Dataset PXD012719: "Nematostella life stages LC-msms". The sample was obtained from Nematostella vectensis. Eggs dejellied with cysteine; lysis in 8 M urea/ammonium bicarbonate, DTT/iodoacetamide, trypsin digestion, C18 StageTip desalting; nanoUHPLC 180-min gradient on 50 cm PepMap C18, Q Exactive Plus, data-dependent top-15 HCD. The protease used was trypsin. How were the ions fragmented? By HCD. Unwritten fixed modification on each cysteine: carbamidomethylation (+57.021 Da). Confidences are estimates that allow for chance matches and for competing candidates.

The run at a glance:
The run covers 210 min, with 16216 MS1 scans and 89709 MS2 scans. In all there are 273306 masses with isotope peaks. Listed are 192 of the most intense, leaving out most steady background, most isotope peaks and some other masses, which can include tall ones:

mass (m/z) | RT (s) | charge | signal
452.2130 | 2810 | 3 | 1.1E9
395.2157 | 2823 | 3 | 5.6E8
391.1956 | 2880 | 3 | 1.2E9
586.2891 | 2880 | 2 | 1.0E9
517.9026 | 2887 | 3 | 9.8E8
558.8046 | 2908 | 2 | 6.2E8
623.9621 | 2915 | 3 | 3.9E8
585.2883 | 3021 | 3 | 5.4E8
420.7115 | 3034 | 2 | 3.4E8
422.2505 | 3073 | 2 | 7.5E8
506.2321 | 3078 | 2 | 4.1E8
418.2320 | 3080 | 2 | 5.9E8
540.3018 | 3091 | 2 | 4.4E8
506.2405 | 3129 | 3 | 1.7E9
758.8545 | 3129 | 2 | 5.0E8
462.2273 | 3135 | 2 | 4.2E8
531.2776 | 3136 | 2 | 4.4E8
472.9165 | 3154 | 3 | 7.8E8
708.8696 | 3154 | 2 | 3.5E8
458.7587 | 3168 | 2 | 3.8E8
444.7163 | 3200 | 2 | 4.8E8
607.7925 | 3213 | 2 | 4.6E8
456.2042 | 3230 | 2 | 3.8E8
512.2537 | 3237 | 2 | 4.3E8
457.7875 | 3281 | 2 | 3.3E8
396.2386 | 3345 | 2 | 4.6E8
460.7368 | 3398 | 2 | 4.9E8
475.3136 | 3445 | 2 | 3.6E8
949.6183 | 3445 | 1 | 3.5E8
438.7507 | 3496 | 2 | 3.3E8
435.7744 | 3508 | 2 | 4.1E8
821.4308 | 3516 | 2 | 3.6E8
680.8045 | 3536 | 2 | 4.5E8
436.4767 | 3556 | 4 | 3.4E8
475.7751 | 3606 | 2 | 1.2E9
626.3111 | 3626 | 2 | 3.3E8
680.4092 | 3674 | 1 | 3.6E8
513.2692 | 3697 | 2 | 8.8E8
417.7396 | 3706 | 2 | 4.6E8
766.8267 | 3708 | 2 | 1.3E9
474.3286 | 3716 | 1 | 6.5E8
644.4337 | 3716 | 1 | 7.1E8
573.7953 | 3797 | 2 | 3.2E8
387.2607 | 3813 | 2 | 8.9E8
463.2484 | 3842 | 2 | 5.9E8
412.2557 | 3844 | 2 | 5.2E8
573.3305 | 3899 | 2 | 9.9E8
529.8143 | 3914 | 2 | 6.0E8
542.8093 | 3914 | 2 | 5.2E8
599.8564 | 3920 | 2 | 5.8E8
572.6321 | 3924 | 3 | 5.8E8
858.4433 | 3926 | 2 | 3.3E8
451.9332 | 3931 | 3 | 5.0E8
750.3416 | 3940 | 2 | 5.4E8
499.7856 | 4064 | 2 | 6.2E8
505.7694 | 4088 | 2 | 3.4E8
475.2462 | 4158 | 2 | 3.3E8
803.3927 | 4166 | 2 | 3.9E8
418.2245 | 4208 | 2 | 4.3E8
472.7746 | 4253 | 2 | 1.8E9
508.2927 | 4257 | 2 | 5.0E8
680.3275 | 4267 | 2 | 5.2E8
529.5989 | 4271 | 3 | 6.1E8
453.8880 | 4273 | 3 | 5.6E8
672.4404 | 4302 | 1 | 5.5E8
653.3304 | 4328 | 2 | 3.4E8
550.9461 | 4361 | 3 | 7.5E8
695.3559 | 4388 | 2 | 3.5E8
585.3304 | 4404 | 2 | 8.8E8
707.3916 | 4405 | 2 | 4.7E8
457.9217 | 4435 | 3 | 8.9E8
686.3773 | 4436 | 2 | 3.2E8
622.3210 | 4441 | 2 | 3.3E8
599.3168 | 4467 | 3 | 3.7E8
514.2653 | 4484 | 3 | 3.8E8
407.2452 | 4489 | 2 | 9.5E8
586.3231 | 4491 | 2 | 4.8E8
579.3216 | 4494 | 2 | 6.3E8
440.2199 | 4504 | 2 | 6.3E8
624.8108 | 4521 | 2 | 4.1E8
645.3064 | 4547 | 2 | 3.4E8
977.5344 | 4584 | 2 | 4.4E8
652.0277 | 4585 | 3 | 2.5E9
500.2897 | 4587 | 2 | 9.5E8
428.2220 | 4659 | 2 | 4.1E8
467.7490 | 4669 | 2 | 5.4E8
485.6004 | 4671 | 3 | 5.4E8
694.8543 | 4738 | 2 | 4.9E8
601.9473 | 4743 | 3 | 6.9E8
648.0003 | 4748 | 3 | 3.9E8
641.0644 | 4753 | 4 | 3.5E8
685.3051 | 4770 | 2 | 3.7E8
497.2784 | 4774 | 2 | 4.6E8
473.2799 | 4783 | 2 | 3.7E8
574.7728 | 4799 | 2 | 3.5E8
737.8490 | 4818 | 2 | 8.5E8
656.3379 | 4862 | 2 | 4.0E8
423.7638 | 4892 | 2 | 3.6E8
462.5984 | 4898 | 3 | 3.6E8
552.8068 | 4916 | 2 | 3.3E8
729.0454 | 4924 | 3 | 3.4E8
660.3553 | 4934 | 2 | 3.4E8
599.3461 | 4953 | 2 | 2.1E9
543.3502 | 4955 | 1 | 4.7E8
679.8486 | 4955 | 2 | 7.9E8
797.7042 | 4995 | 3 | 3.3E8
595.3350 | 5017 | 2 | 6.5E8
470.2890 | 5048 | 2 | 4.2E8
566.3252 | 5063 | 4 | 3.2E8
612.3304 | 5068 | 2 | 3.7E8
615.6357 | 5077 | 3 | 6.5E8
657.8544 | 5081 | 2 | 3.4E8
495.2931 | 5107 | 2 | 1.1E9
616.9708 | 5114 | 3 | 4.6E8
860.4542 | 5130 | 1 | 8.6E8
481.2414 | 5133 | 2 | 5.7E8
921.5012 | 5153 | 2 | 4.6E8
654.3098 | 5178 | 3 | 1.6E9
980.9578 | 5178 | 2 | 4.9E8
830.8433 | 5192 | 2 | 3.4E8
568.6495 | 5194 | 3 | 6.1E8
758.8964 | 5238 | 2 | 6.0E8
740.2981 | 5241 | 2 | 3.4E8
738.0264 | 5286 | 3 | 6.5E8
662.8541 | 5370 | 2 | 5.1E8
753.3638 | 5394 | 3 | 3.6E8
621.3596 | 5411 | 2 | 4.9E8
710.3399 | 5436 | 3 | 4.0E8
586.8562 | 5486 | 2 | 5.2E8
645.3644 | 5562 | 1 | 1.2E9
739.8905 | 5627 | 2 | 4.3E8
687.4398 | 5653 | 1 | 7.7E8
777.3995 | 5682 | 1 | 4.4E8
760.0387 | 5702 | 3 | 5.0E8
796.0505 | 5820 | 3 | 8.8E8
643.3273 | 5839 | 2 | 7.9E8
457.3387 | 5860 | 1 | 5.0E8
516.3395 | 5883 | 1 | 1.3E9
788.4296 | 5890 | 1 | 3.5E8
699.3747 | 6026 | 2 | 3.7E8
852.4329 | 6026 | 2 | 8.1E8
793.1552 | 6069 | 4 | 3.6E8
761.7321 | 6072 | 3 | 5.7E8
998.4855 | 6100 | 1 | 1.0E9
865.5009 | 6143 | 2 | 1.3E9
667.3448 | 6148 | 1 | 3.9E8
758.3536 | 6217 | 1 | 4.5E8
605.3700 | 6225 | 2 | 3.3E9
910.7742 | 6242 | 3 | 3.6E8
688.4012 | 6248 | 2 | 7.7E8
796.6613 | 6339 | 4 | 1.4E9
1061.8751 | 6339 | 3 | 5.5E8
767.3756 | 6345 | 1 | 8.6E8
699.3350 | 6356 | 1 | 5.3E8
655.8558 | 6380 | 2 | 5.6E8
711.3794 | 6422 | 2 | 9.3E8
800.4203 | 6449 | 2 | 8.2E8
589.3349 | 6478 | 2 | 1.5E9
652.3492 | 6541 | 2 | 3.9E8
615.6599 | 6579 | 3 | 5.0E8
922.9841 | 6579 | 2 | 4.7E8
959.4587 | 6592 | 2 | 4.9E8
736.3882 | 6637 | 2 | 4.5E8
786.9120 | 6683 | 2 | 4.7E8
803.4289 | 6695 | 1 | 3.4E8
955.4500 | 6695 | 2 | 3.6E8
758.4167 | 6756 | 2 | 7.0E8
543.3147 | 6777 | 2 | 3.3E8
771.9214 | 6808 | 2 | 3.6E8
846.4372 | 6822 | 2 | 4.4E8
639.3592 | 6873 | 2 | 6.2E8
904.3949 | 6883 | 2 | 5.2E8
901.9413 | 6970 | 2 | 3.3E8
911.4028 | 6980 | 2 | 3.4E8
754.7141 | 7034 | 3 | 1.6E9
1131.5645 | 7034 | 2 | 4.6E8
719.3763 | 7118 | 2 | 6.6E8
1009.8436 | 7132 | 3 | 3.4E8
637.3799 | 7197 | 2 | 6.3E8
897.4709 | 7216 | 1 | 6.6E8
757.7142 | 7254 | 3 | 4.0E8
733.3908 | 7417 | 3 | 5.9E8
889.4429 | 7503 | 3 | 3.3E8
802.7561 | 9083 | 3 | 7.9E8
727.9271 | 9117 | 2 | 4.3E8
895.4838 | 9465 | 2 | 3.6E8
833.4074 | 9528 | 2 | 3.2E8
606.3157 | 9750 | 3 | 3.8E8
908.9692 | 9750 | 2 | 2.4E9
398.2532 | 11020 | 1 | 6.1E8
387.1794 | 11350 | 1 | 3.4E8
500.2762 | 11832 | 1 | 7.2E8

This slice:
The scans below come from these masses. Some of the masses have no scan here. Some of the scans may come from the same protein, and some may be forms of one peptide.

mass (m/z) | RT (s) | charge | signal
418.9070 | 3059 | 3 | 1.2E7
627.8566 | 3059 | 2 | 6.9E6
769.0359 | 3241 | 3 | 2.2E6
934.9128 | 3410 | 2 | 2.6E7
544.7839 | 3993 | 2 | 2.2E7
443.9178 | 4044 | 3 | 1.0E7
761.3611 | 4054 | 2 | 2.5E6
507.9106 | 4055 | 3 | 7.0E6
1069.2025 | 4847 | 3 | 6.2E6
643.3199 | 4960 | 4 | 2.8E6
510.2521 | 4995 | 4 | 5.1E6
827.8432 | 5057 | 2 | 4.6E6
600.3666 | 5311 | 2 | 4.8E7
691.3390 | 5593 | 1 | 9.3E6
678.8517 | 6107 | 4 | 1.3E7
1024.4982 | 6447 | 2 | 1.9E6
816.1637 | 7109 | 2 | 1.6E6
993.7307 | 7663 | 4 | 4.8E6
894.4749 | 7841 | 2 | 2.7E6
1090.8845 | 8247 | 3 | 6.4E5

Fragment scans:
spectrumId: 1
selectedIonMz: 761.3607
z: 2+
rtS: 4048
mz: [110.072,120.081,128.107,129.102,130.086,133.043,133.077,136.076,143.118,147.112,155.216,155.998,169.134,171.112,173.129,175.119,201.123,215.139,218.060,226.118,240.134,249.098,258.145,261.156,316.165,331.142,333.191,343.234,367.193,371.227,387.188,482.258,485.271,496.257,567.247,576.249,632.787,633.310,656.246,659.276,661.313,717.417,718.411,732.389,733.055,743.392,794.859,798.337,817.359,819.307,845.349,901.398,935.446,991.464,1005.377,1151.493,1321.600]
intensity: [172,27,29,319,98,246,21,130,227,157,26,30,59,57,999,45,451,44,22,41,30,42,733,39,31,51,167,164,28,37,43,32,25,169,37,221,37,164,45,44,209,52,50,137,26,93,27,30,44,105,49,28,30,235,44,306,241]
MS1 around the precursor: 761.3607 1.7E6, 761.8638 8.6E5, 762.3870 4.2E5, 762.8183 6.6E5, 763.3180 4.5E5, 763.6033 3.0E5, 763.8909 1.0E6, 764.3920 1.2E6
Labelled peaks:
147.112: y_1
333.191: y_2
496.257: y_3
633.310: y_4
732.389: y_5
991.464: y_8
1151.493: y_9
576.249: y_9^2
632.787: y_10^2
1321.600: y_11
201.123: b_2
258.145: b_3
371.227: b_4
129.102: y_1-H2O
130.086: y_1-NH3
316.165: y_2-NH3
567.247: y_9-H2O^2
240.134: b_3-H2O
173.129: a_2
343.234: a_4
143.118: int GI-CO
171.112: int GI
218.060: int CG
331.142: int GIC
110.072: imm(H)
133.043: imm(C(cam))
136.076: imm(Y)
Top candidate: TVGICGSDVHYWK
Confidence: firm

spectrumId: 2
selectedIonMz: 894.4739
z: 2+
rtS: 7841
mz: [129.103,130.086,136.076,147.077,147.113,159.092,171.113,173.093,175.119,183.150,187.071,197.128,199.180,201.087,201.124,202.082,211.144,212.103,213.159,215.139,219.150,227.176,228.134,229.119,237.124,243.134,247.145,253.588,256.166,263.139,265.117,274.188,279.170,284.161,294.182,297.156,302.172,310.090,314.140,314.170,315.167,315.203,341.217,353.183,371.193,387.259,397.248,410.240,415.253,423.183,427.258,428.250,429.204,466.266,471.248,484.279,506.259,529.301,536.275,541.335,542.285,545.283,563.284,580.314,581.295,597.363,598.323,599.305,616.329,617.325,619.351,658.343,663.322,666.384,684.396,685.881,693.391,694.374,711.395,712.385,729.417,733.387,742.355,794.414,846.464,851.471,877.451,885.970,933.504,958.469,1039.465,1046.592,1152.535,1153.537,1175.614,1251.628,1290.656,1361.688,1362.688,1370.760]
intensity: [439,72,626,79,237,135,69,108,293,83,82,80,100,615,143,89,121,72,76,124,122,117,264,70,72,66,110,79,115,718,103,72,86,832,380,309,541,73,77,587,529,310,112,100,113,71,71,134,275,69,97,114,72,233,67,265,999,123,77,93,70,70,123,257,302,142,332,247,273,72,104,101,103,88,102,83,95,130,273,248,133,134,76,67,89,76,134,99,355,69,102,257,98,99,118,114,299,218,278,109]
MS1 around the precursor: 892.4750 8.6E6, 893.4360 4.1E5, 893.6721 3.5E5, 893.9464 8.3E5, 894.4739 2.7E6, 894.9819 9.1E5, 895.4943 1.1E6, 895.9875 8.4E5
Labelled peaks:
147.113: y_1
294.182: y_2
506.259: y_4
619.351: y_5
733.387: y_6
846.464: y_7
933.504: y_8
1046.592: y_9
1175.614: y_10
1290.656: y_11
1361.688: y_12
201.087: b_2
314.170: b_3
427.258: b_4
742.355: b_7
129.103: y_1-H2O
130.086: y_1-NH3
173.093: a_2
885.970: precursor-NH3^2
297.156: int SLN-H2O
315.167: int SLN
341.217: int LNL
428.250: int LSLN
1362.688: y_12 M+1
Top candidate: AELLADELSLNLPDFK
Confidence: firm

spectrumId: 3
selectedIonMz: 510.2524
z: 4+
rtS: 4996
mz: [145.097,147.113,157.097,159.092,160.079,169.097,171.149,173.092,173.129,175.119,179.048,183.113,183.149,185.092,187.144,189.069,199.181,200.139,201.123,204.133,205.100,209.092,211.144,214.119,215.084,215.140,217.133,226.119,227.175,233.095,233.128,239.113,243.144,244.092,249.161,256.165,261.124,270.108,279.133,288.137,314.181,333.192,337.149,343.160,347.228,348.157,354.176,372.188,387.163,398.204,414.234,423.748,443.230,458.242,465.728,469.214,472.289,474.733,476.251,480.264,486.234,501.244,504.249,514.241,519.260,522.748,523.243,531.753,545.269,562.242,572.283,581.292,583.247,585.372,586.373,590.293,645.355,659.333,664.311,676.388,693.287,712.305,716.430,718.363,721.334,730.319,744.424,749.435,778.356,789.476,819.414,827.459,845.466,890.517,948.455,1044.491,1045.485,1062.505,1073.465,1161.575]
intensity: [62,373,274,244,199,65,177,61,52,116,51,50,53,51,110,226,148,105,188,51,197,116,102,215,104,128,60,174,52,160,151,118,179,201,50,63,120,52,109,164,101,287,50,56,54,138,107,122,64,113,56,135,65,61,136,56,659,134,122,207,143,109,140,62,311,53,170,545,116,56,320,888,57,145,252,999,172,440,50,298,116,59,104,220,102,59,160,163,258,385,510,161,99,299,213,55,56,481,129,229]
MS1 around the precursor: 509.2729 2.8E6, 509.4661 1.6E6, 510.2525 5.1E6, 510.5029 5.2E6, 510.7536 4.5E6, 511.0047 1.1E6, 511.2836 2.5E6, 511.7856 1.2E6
Labelled peaks:
147.113: y_1
333.192: y_2
480.264: y_3
718.363: y_5
819.414: y_6
948.455: y_7
474.733: y_7^2
1062.505: y_8
531.753: y_8^2
1161.575: y_9
581.292: y_9^2
659.333: y_11^2
243.144: b_2
372.188: b_3
519.260: b_4
590.293: b_5
721.334: b_6
778.356: b_7
465.728: y_7-H2O^2
1044.491: y_8-H2O
1045.485: y_8-NH3
522.748: y_8-H2O^2
523.243: y_8-NH3^2
226.119: b_2-NH3
354.176: b_3-H2O
501.244: b_4-H2O
572.283: b_5-H2O
157.097: int GV
189.069: int MG
214.119: int VN
239.113: int TH
244.092: int NE
256.165: int GVV
288.137: int MGV
343.160: int VNE
348.157: int EFA
476.251: int KEFA
159.092: imm(W)
Top candidate: NKEFAMGVVNETHTFWK
Confidence: firm

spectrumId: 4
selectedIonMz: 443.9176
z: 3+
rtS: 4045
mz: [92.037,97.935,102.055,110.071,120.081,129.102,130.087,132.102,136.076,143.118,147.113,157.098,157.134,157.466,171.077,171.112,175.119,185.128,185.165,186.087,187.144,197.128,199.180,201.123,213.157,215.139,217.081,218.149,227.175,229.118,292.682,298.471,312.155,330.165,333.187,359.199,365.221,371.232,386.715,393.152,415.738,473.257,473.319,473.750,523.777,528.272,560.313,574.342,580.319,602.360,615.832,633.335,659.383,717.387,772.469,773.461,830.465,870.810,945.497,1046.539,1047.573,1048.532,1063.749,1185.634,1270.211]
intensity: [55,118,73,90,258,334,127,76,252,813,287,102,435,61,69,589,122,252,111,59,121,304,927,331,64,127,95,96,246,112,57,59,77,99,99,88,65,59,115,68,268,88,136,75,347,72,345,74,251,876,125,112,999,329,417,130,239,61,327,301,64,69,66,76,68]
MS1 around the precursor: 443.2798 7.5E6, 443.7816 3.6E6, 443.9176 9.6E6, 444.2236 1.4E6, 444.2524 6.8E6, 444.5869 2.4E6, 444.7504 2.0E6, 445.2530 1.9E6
Labelled peaks:
147.113: y_1
473.319: y_4
602.360: y_5
717.387: y_6
359.199: y_6^2
830.465: y_7
415.738: y_7^2
945.497: y_8
473.257: y_8^2
1046.539: y_9
523.777: y_9^2
580.319: y_10^2
615.832: y_11^2
171.112: b_2
129.102: y_1-H2O
130.087: y_1-NH3
292.682: y_5-H2O^2
143.118: a_2
312.155: int ITD-H2O
330.165: int ITD
102.055: imm(E)
Top candidate: VAITDLDEGRLK
Confidence: firm

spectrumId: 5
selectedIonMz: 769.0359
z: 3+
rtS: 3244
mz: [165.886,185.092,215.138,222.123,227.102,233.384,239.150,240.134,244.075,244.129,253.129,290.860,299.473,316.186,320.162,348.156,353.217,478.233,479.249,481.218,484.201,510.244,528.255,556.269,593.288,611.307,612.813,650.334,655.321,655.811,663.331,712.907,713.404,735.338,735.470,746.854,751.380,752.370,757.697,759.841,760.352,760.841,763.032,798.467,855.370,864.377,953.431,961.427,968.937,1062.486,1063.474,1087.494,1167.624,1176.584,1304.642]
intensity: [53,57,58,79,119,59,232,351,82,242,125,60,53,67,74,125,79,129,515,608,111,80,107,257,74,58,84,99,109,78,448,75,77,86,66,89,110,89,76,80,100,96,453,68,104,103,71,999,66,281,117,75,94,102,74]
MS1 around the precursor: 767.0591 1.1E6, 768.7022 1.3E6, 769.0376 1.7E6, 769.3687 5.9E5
Labelled peaks: none made
Top candidate: none found

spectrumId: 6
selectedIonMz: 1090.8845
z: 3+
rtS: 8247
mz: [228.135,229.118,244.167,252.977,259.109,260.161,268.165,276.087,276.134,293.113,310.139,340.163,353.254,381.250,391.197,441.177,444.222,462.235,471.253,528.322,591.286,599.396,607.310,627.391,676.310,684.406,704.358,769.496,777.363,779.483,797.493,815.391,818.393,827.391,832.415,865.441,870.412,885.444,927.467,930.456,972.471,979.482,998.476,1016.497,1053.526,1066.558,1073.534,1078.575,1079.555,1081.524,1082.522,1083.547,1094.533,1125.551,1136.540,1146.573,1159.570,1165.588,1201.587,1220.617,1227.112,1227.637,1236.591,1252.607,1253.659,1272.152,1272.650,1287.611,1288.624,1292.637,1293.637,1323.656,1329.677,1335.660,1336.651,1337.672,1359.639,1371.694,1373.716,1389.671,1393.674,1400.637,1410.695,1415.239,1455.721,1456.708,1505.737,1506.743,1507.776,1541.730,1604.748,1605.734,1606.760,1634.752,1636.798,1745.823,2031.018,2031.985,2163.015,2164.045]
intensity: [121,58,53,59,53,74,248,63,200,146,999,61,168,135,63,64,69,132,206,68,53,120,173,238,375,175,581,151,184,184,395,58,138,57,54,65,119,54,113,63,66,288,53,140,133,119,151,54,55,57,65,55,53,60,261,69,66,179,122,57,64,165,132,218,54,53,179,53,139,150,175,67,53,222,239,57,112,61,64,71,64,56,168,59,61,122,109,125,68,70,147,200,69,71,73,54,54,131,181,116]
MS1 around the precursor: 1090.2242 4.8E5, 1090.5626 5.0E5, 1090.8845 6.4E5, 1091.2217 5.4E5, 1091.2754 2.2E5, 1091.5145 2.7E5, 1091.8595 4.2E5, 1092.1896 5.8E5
Labelled peaks:
607.310: y_6
704.358: y_7
832.415: y_8
979.482: y_9
1165.588: y_11
1252.607: y_12
1323.656: y_13
1410.695: y_14
1541.730: y_15
1236.591: y_23^2
1373.716: b_12
1053.526: b_19^2
1146.573: b_21^2
815.391: y_8-NH3
1393.674: y_14-NH3
1636.798: y_16-H2O
1506.743: y_28-NH3^2
Top candidate: LKSENQVLGQYIENLMSASSVFQPTNTGSK
Confidence: good

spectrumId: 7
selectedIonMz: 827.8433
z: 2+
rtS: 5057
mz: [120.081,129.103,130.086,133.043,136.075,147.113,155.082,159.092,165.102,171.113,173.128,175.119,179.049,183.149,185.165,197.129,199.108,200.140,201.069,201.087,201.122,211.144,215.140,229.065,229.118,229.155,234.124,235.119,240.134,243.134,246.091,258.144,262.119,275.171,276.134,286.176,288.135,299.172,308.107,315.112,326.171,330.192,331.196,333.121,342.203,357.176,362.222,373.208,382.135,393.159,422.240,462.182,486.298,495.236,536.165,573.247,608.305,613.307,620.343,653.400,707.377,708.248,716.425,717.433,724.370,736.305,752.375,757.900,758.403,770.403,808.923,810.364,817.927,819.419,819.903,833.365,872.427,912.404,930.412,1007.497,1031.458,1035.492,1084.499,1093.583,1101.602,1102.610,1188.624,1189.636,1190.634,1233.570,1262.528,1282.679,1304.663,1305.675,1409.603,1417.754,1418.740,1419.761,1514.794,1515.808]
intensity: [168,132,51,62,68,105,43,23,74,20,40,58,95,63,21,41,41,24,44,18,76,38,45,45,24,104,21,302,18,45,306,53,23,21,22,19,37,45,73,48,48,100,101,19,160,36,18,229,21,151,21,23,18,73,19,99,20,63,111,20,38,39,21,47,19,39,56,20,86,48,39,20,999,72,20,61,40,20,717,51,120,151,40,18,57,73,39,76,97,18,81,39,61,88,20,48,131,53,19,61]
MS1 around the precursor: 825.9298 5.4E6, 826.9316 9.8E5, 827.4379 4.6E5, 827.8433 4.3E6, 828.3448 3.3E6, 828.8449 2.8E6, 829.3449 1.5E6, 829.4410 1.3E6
Labelled peaks:
179.049: y_1
573.247: y_5
736.305: y_6
833.365: y_7
930.412: y_8
1031.458: y_9
1262.528: y_11
1409.603: y_12
246.091: b_2
393.159: b_3
912.404: y_8-H2O
1084.499: y_10-H2O
229.065: b_2-NH3
536.165: b_4-NH3
708.248: b_6-NH3
240.134: int GSL-H2O
258.144: int GSL
315.112: int CAT-H2O
333.121: int CAT
495.236: int PPYH
120.081: imm(F)
133.043: imm(C(cam))
136.075: imm(Y)
Top candidate: MNFCATPPYHGSLC
Confidence: firm

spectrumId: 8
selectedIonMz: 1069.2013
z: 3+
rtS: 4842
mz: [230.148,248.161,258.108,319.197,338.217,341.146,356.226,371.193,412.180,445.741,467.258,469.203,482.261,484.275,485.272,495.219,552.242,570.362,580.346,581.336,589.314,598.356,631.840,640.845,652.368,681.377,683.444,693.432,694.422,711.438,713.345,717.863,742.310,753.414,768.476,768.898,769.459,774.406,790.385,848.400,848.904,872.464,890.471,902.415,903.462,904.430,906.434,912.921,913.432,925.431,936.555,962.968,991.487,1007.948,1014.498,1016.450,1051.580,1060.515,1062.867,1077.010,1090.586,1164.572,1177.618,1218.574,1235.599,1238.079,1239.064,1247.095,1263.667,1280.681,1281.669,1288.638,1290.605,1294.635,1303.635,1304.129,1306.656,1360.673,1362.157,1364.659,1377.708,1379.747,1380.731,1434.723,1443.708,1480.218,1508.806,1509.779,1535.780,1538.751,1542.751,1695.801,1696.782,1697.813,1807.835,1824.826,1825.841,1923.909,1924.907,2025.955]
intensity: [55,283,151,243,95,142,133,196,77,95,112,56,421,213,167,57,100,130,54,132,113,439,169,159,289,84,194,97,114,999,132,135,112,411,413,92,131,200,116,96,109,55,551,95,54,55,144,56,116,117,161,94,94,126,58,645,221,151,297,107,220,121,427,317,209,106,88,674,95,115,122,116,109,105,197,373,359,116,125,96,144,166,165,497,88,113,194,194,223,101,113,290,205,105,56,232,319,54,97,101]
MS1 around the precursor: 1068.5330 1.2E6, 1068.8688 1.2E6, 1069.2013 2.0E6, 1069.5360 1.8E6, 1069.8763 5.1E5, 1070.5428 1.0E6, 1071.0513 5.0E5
Labelled peaks:
248.161: y_2
319.197: y_3
482.261: y_4
652.368: y_6
753.414: y_7
890.471: y_8
445.741: y_8^2
1090.586: y_10
1177.618: y_11
589.314: y_11^2
1306.656: y_12
1377.708: y_13
1434.723: y_14
717.863: y_14^2
1535.780: y_15
1695.801: y_16
848.400: y_16^2
1824.826: y_17
912.921: y_17^2
1923.909: y_18
1077.010: y_20^2
1218.574: y_23^2
1247.095: y_24^2
1303.635: y_25^2
356.226: b_3
485.272: b_4
598.356: b_5
711.438: b_6
936.555: b_9
1051.580: b_10
1280.681: b_12
640.845: b_12^2
1379.747: b_13
1508.806: b_14
230.148: y_2-H2O
872.464: y_8-H2O
1288.638: y_12-H2O
1360.673: y_13-NH3
1807.835: y_17-NH3
1238.079: y_24-H2O^2
1294.635: y_25-H2O^2
1480.218: y_28-NH3^2
338.217: b_3-H2O
467.258: b_4-H2O
580.346: b_5-H2O
581.336: b_5-NH3
693.432: b_6-H2O
694.422: b_6-NH3
1263.667: b_12-NH3
631.840: b_12-H2O^2
681.377: b_13-H2O^2
570.362: a_5
683.444: a_6
1062.867: precursor-NH3^3
258.108: int QE
341.146: int GPAD
371.193: int QEL
412.180: int PADQ
484.275: int QELL
848.904: y_16^2 M+1
1304.129: y_25^2 M+1
1825.841: y_17 M+1
1924.907: y_18 M+1
Top candidate: KVQELLGPADQTVECTGAESSIHTGIYATK isolated at M+2
Confidence: firm

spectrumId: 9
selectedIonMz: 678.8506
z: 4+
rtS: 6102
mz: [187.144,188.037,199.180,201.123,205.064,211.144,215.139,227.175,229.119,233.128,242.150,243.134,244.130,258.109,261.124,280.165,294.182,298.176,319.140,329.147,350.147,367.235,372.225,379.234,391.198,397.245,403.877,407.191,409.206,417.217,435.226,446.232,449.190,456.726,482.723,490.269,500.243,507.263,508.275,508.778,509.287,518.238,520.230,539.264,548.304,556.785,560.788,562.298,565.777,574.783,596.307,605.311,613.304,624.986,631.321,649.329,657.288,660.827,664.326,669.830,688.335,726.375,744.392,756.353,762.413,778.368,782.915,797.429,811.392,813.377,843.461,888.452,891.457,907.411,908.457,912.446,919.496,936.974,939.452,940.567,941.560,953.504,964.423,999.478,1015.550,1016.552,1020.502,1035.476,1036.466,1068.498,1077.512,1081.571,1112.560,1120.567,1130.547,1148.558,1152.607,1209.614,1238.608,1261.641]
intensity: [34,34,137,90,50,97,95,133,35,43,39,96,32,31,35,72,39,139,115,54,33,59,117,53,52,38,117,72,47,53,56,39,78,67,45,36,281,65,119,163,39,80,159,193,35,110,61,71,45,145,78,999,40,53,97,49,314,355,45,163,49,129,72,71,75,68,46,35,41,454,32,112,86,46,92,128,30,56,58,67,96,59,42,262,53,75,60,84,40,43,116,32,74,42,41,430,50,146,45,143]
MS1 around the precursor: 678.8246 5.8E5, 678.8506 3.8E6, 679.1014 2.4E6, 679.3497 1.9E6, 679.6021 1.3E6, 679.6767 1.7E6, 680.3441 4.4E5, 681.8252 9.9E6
Labelled peaks:
449.190: y_3
520.230: y_4
657.288: y_5
329.147: y_5^2
756.353: y_6
813.377: y_7
407.191: y_7^2
912.446: y_8
456.726: y_8^2
999.478: y_9
500.243: y_9^2
1112.560: y_10
556.785: y_10^2
1209.614: y_11
605.311: y_11^2
403.877: y_11^3
669.830: y_12^2
726.375: y_13^2
782.915: y_14^2
211.144: b_2
562.298: b_5
649.329: b_6
762.413: b_7
891.457: b_8
446.232: b_8^2
1020.502: b_9
1077.512: b_10
539.264: b_10^2
1148.558: b_11
574.783: b_11^2
1261.641: b_12
631.321: b_12^2
596.307: y_11-H2O^2
660.827: y_12-H2O^2
1130.547: b_11-H2O
565.777: b_11-H2O^2
298.176: a_3
1120.567: a_11
199.180: int LL-CO
201.123: int SL
215.139: int LE-CO
227.175: int LL
242.150: int GAL
243.134: int LE
244.130: int SVG
258.109: int EGA
350.147: int PDH
397.245: int PLSV
Top candidate: LPDHVSLEEGALLEPLSVGVHACNR
Confidence: firm

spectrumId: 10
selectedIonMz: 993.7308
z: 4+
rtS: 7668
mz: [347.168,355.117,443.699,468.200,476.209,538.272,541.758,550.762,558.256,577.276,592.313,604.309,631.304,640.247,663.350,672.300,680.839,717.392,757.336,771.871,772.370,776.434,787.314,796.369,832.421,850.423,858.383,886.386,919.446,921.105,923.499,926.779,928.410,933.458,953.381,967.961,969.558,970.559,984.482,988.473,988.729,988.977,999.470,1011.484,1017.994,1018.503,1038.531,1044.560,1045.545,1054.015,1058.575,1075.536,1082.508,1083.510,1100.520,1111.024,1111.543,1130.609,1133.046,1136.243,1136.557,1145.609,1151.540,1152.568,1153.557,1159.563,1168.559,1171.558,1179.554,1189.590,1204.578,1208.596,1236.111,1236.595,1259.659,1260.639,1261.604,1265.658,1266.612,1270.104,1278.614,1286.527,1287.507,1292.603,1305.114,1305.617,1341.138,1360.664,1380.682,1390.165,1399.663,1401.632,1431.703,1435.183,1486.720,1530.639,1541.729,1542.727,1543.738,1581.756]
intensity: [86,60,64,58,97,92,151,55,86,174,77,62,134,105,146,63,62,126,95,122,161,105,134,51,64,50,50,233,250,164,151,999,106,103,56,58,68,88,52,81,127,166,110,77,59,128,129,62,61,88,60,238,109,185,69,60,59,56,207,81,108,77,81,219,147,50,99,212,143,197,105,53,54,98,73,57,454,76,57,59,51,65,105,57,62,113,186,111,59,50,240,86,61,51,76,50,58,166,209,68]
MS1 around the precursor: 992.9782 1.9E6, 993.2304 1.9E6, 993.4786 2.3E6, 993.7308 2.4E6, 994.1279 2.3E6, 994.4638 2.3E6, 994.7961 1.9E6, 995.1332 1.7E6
Labelled peaks:
347.168: y_3
476.209: y_4
604.309: y_5
717.392: y_6
832.421: y_7
919.446: y_8
1018.503: y_9
1075.536: y_10
538.272: y_10^2
1204.578: y_11
1261.604: y_12
631.304: y_12^2
1360.664: y_13
680.839: y_13^2
1431.703: y_14
796.369: y_15^2
1017.994: y_20^2
1082.508: y_21^2
1179.554: y_23^2
1236.111: y_24^2
933.458: y_27^3
1435.183: y_28^2
355.117: b_3
468.200: b_4
640.247: b_6
787.314: b_7
886.386: b_8
443.699: b_8^2
999.470: b_9
1100.520: b_10
550.762: b_10^2
1171.558: b_11
1399.663: b_13
967.961: b_18^2
1011.484: b_19^2
1083.510: b_21^2
1133.046: b_22^2
1189.590: b_23^2
1305.114: b_25^2
984.482: b_29^3
541.758: b_10-H2O^2
1153.557: b_11-H2O
577.276: b_11-H2O^2
988.473: precursor-H2O^4
988.729: precursor-NH3^4
988.977: precursor-NH3^4 M+1
1305.617: b_25^2 M+1
Top candidate: HGCIGDFVLTAPMVLGHESSGVICAVGEGVSDLKEGDR isolated at M+3
Confidence: firm

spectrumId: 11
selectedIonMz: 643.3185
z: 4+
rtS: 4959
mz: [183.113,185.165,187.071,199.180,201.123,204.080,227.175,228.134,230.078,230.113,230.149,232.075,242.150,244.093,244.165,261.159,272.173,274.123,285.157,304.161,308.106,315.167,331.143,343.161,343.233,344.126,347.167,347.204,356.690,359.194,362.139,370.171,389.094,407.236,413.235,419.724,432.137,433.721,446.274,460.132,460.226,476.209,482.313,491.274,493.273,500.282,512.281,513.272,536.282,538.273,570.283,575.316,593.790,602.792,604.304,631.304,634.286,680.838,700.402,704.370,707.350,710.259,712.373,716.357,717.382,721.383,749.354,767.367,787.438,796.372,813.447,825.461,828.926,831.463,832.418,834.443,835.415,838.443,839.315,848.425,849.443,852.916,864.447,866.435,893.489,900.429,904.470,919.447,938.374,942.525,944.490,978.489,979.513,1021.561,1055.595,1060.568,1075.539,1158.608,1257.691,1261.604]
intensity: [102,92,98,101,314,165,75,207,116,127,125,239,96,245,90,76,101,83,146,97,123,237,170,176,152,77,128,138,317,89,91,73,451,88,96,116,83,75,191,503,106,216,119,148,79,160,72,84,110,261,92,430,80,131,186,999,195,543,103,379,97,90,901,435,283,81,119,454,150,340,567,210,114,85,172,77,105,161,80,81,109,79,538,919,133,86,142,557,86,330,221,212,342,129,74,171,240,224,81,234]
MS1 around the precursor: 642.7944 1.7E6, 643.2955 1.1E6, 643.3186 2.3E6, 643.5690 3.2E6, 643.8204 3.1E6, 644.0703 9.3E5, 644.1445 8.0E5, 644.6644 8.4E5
Labelled peaks:
347.167: y_3
476.209: y_4
604.304: y_5
717.382: y_6
359.194: y_6^2
832.418: y_7
919.447: y_8
460.226: y_8^2
1075.539: y_10
538.273: y_10^2
602.792: y_11^2
1261.604: y_12
631.304: y_12^2
680.838: y_13^2
716.357: y_14^2
796.372: y_15^2
852.916: y_16^2
407.236: b_4
536.282: b_5
767.367: b_8
866.435: b_9
433.721: b_9^2
979.513: b_10
570.283: b_11^2
593.790: y_11-H2O^2
707.350: y_14-H2O^2
749.354: b_8-H2O
848.425: b_9-H2O
185.165: a_2
838.443: a_9
228.134: int AVG
244.093: int GEG
315.167: int KEG
331.143: int CAV
343.161: int VGEG
Top candidate: VLGHESSGVICAVGEGVSDLKEGDR
Confidence: firm

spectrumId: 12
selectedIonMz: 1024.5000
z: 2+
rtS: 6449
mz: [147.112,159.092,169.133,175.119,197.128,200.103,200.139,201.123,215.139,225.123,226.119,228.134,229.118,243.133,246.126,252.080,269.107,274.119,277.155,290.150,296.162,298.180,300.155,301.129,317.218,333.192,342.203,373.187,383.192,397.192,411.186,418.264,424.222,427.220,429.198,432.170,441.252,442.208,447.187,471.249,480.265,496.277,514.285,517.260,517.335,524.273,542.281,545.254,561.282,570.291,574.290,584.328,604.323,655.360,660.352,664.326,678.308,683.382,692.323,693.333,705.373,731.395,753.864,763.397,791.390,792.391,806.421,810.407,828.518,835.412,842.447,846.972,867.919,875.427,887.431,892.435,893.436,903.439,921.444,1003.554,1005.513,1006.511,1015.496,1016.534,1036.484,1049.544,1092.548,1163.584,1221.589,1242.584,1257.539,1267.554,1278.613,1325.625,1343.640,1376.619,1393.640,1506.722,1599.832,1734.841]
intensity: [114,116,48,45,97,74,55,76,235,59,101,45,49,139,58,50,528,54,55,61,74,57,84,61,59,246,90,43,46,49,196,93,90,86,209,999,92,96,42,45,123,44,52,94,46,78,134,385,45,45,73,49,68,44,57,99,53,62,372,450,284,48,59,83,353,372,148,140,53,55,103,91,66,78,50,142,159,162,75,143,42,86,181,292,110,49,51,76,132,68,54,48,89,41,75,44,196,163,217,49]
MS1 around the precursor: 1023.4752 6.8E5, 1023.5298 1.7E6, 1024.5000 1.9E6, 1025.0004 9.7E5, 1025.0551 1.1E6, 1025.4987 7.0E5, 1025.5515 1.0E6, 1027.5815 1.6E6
Labelled peaks:
147.112: y_1
333.192: y_2
480.265: y_3
705.373: y_5
806.421: y_6
921.444: y_7
1049.544: y_8
1163.584: y_9
1278.613: y_10
1393.640: y_11
1506.722: y_12
753.864: y_12^2
810.407: y_13^2
1734.841: y_14
867.919: y_14^2
903.439: y_15^2
243.133: b_2
429.198: b_4
542.281: b_5
655.360: b_6
1242.584: b_11
1343.640: b_12
1376.619: y_11-NH3
225.123: b_2-H2O
296.162: b_3-H2O
411.186: b_4-H2O
524.273: b_5-H2O
1325.625: b_12-H2O
215.139: a_2
514.285: a_5
1015.496: precursor-H2O^2
300.155: int IAD
342.203: int DLL
373.187: int PQF
159.092: imm(W)
Top candidate: EIADLLDDNKDTPQFWK
Confidence: firm

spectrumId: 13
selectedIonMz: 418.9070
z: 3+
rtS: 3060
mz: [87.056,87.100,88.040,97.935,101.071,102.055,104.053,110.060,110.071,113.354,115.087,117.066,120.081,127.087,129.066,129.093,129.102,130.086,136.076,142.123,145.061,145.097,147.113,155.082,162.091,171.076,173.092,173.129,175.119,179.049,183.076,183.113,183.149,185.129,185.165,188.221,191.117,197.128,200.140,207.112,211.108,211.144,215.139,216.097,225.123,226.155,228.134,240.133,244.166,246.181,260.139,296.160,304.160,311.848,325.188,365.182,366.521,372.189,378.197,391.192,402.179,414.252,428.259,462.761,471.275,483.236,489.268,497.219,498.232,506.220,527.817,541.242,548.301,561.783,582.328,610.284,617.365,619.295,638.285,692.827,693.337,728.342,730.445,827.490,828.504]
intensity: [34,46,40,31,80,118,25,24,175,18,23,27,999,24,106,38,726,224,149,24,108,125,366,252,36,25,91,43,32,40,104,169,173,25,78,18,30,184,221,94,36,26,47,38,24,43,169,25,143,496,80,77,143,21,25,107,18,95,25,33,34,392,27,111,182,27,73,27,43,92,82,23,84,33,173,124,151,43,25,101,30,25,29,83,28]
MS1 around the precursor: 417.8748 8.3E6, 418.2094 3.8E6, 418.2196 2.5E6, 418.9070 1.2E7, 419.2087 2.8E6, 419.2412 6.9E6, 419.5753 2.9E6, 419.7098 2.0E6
Labelled peaks:
147.113: y_1
246.181: y_2
489.268: y_4
617.365: y_5
730.445: y_6
827.490: y_7
414.252: y_7^2
471.275: y_8^2
527.817: y_9^2
129.102: y_1-H2O
130.086: y_1-NH3
462.761: y_8-NH3^2
183.076: b_2-H2O
296.160: b_3-H2O
102.055: a_1
173.092: a_2
325.188: int LNP
372.189: int KQD
582.328: int PIKQD
87.056: imm(N)
88.040: imm(D)
101.071: imm(Q)
Top candidate: EALNPIKQDVK
Confidence: firm

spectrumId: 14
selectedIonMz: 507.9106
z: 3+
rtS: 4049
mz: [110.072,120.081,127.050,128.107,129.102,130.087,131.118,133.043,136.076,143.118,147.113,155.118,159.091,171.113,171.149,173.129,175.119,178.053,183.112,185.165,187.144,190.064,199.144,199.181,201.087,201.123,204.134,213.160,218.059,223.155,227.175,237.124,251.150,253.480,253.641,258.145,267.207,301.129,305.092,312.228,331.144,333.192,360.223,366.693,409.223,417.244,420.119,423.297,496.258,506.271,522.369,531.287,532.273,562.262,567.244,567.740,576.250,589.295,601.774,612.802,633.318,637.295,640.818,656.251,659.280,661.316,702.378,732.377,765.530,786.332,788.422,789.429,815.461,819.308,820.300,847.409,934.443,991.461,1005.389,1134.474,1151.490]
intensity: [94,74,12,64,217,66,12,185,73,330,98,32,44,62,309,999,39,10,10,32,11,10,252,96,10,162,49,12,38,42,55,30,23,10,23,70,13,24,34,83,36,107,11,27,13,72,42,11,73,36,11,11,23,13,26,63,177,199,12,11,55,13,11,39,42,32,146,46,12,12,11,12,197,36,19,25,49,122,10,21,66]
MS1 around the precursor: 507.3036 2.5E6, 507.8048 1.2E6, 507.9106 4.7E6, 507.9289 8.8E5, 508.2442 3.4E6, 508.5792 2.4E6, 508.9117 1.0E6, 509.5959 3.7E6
Same neutral mass as scan 1, in a different charge state and at about the same time. Shared peaks include that scan's y_1, y_2, y_3, y_4, y_5, y_8, y_9 and y_9^2.
Labelled peaks:
147.113: y_1
333.192: y_2
496.258: y_3
633.318: y_4
732.377: y_5
366.693: y_5^2
847.409: y_6
934.443: y_7
991.461: y_8
1151.490: y_9
576.250: y_9^2
201.123: b_2
258.145: b_3
129.102: y_1-H2O
130.087: y_1-NH3
1134.474: y_9-NH3
567.244: y_9-H2O^2
567.740: y_9-NH3^2
183.112: b_2-H2O
173.129: a_2
143.118: int GI-CO
171.113: int GI
190.064: int CG-CO
218.059: int CG
301.129: int HY
305.092: int CGS
331.144: int GIC
420.119: int CGSD
110.072: imm(H)
133.043: imm(C(cam))
136.076: imm(Y)
159.091: imm(W)
Top candidate: TVGICGSDVHYWK
Confidence: firm

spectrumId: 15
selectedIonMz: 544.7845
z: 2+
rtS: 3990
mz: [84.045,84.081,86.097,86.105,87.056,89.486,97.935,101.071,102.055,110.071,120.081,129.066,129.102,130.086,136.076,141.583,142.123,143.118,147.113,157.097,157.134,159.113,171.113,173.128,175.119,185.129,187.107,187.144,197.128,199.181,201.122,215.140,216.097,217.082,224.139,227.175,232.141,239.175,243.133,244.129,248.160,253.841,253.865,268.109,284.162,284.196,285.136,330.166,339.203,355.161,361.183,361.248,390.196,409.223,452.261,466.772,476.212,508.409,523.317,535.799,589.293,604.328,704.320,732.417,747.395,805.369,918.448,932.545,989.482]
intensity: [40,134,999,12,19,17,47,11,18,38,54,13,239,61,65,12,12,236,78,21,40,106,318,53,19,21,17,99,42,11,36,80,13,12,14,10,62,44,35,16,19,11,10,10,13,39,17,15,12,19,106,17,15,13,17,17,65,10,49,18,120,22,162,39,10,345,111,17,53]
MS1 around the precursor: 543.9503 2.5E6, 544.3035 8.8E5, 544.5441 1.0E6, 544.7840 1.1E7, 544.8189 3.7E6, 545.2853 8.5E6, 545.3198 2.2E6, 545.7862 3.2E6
Against scan 4, the neutral mass is about 241.18 Da lighter. Recurring here: that scan's b_2. Moved by the same mass: scan 4's y_4 to 232.141 (y_2 here), y_5 to 361.183 (y_3 here), y_6 to 476.212 (y_4 here), y_7 to 589.293 (y_5 here), y_8 to 704.320 (y_6 here).
Labelled peaks:
175.119: y_1
232.141: y_2
361.183: y_3
476.212: y_4
589.293: y_5
704.320: y_6
805.369: y_7
918.448: y_8
989.482: y_9
171.113: b_2
284.196: b_3
143.118: a_2
157.134: int AI-CO
185.129: int AI
187.144: int IT-CO
197.128: int IT-H2O
215.140: int IT
217.082: int TD
330.166: int ITD
84.045: imm(E-H2O)
86.097: imm(L/I)
102.055: imm(E)
Top candidate: VAITDLDEGR
Confidence: firm

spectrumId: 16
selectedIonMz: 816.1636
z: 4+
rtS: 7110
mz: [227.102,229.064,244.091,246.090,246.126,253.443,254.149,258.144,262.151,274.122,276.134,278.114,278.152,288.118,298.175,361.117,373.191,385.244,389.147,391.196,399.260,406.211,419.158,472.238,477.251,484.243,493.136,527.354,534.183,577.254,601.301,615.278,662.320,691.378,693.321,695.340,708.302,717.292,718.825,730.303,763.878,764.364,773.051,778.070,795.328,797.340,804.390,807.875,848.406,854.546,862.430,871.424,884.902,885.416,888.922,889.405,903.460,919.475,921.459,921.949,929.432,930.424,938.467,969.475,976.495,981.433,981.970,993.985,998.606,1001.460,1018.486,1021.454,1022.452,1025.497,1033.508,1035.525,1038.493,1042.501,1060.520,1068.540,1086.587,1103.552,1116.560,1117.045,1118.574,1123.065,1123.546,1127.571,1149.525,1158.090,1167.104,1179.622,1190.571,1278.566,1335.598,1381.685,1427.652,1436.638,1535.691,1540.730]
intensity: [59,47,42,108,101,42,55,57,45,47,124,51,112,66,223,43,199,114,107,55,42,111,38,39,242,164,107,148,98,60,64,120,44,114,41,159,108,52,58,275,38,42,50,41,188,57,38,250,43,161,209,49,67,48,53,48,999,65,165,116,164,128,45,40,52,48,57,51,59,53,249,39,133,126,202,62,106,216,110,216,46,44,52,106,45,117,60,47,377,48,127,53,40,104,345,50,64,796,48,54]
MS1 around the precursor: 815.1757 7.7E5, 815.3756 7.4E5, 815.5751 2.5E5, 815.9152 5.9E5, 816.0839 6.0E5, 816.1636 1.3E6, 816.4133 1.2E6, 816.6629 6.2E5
Labelled peaks:
527.354: y_5
862.430: y_15^2
976.495: y_17^2
1033.508: y_18^2
1118.574: y_20^2
1167.104: y_21^2
373.191: b_3
601.301: b_5
929.432: b_8
1001.460: b_27^3
1060.520: y_19-NH3^2
1158.090: y_21-H2O^2
1436.638: b_26-NH3^2
Top candidate: VICIDVNDPVANN[Deamidated]LNDIDDVEKHMPGLIK
Confidence: speculative
Not ruled out: VICIDVNDPVANNLN[Deamidated]DIDDVEKHMPGLIK - speculative; VICIDVNDPVANNLNDIDDVEKHMPGLIK isolated at M+1 - speculative

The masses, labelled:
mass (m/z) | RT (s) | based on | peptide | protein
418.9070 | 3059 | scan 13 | EALNPIKQDVK | Inorganic pyrophosphatase (A7SNY2)
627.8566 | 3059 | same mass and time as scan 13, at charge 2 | EALNPIKQDVK | Inorganic pyrophosphatase (A7SNY2)
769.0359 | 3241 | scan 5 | no label | -
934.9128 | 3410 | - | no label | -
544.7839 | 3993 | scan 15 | VAITDLDEGR | Sorbitol dehydrogenase (A7SU04)
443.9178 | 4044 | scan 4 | VAITDLDEGRLK | Sorbitol dehydrogenase (A7SU04)
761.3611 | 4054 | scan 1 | TVGICGSDVHYWK | Sorbitol dehydrogenase (A7SU04)
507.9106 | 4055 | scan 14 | TVGICGSDVHYWK | Sorbitol dehydrogenase (A7SU04)
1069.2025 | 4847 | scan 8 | KVQELLGPADQTVECTGAESSIHTGIYATK isolated at M+2 | Sorbitol dehydrogenase (A7SU04)
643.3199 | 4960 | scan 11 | VLGHESSGVICAVGEGVSDLKEGDR | Sorbitol dehydrogenase (A7SU04)
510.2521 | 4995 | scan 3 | NKEFAMGVVNETHTFWK | Inorganic pyrophosphatase (A7SNY2)
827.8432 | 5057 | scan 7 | MNFCATPPYHGSLC | Sorbitol dehydrogenase (A7SU04)
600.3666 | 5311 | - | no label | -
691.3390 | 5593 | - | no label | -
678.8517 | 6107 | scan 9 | LPDHVSLEEGALLEPLSVGVHACNR | Sorbitol dehydrogenase (A7SU04)
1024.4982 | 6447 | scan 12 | EIADLLDDNKDTPQFWK | Antho-RFamide neuropeptides type 2 (A7RPH2)
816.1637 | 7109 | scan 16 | VICIDVNDPVANN[Deamidated]LNDIDDVEKHMPGLIK (only a guess) | Inorganic pyrophosphatase (A7SNY2), if the peptide is right
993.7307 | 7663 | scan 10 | HGCIGDFVLTAPMVLGHESSGVICAVGEGVSDLKEGDR isolated at M+3 | Sorbitol dehydrogenase (A7SU04)
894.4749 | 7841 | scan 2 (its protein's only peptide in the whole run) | AELLADELSLNLPDFK | Malate dehydrogenase, cytoplasmic (A7RRY2) (rests on one peptide)
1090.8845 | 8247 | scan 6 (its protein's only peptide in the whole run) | LKSENQVLGQYIENLMSASSVFQPTNTGSK | Short coiled-coil protein (A7RFH2) (rests on one peptide)

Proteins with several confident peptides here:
- Scans 1, 4, 7, 8, 9, 10, 11, 14 and 15: 8 peptides of Sorbitol dehydrogenase (NEMVEDRAFT_v1g193535, A7SU04). These scans cover residues 3-53, 79-92, 105-129, 162-173 and 197-226 of its 316 residues.
- Scans 3 and 13: 2 peptides of Inorganic pyrophosphatase (NEMVEDRAFT_v1g191879, A7SNY2). These scans cover residues 65-75 and 213-229 of its 290 residues. Scan 16 may belong here too.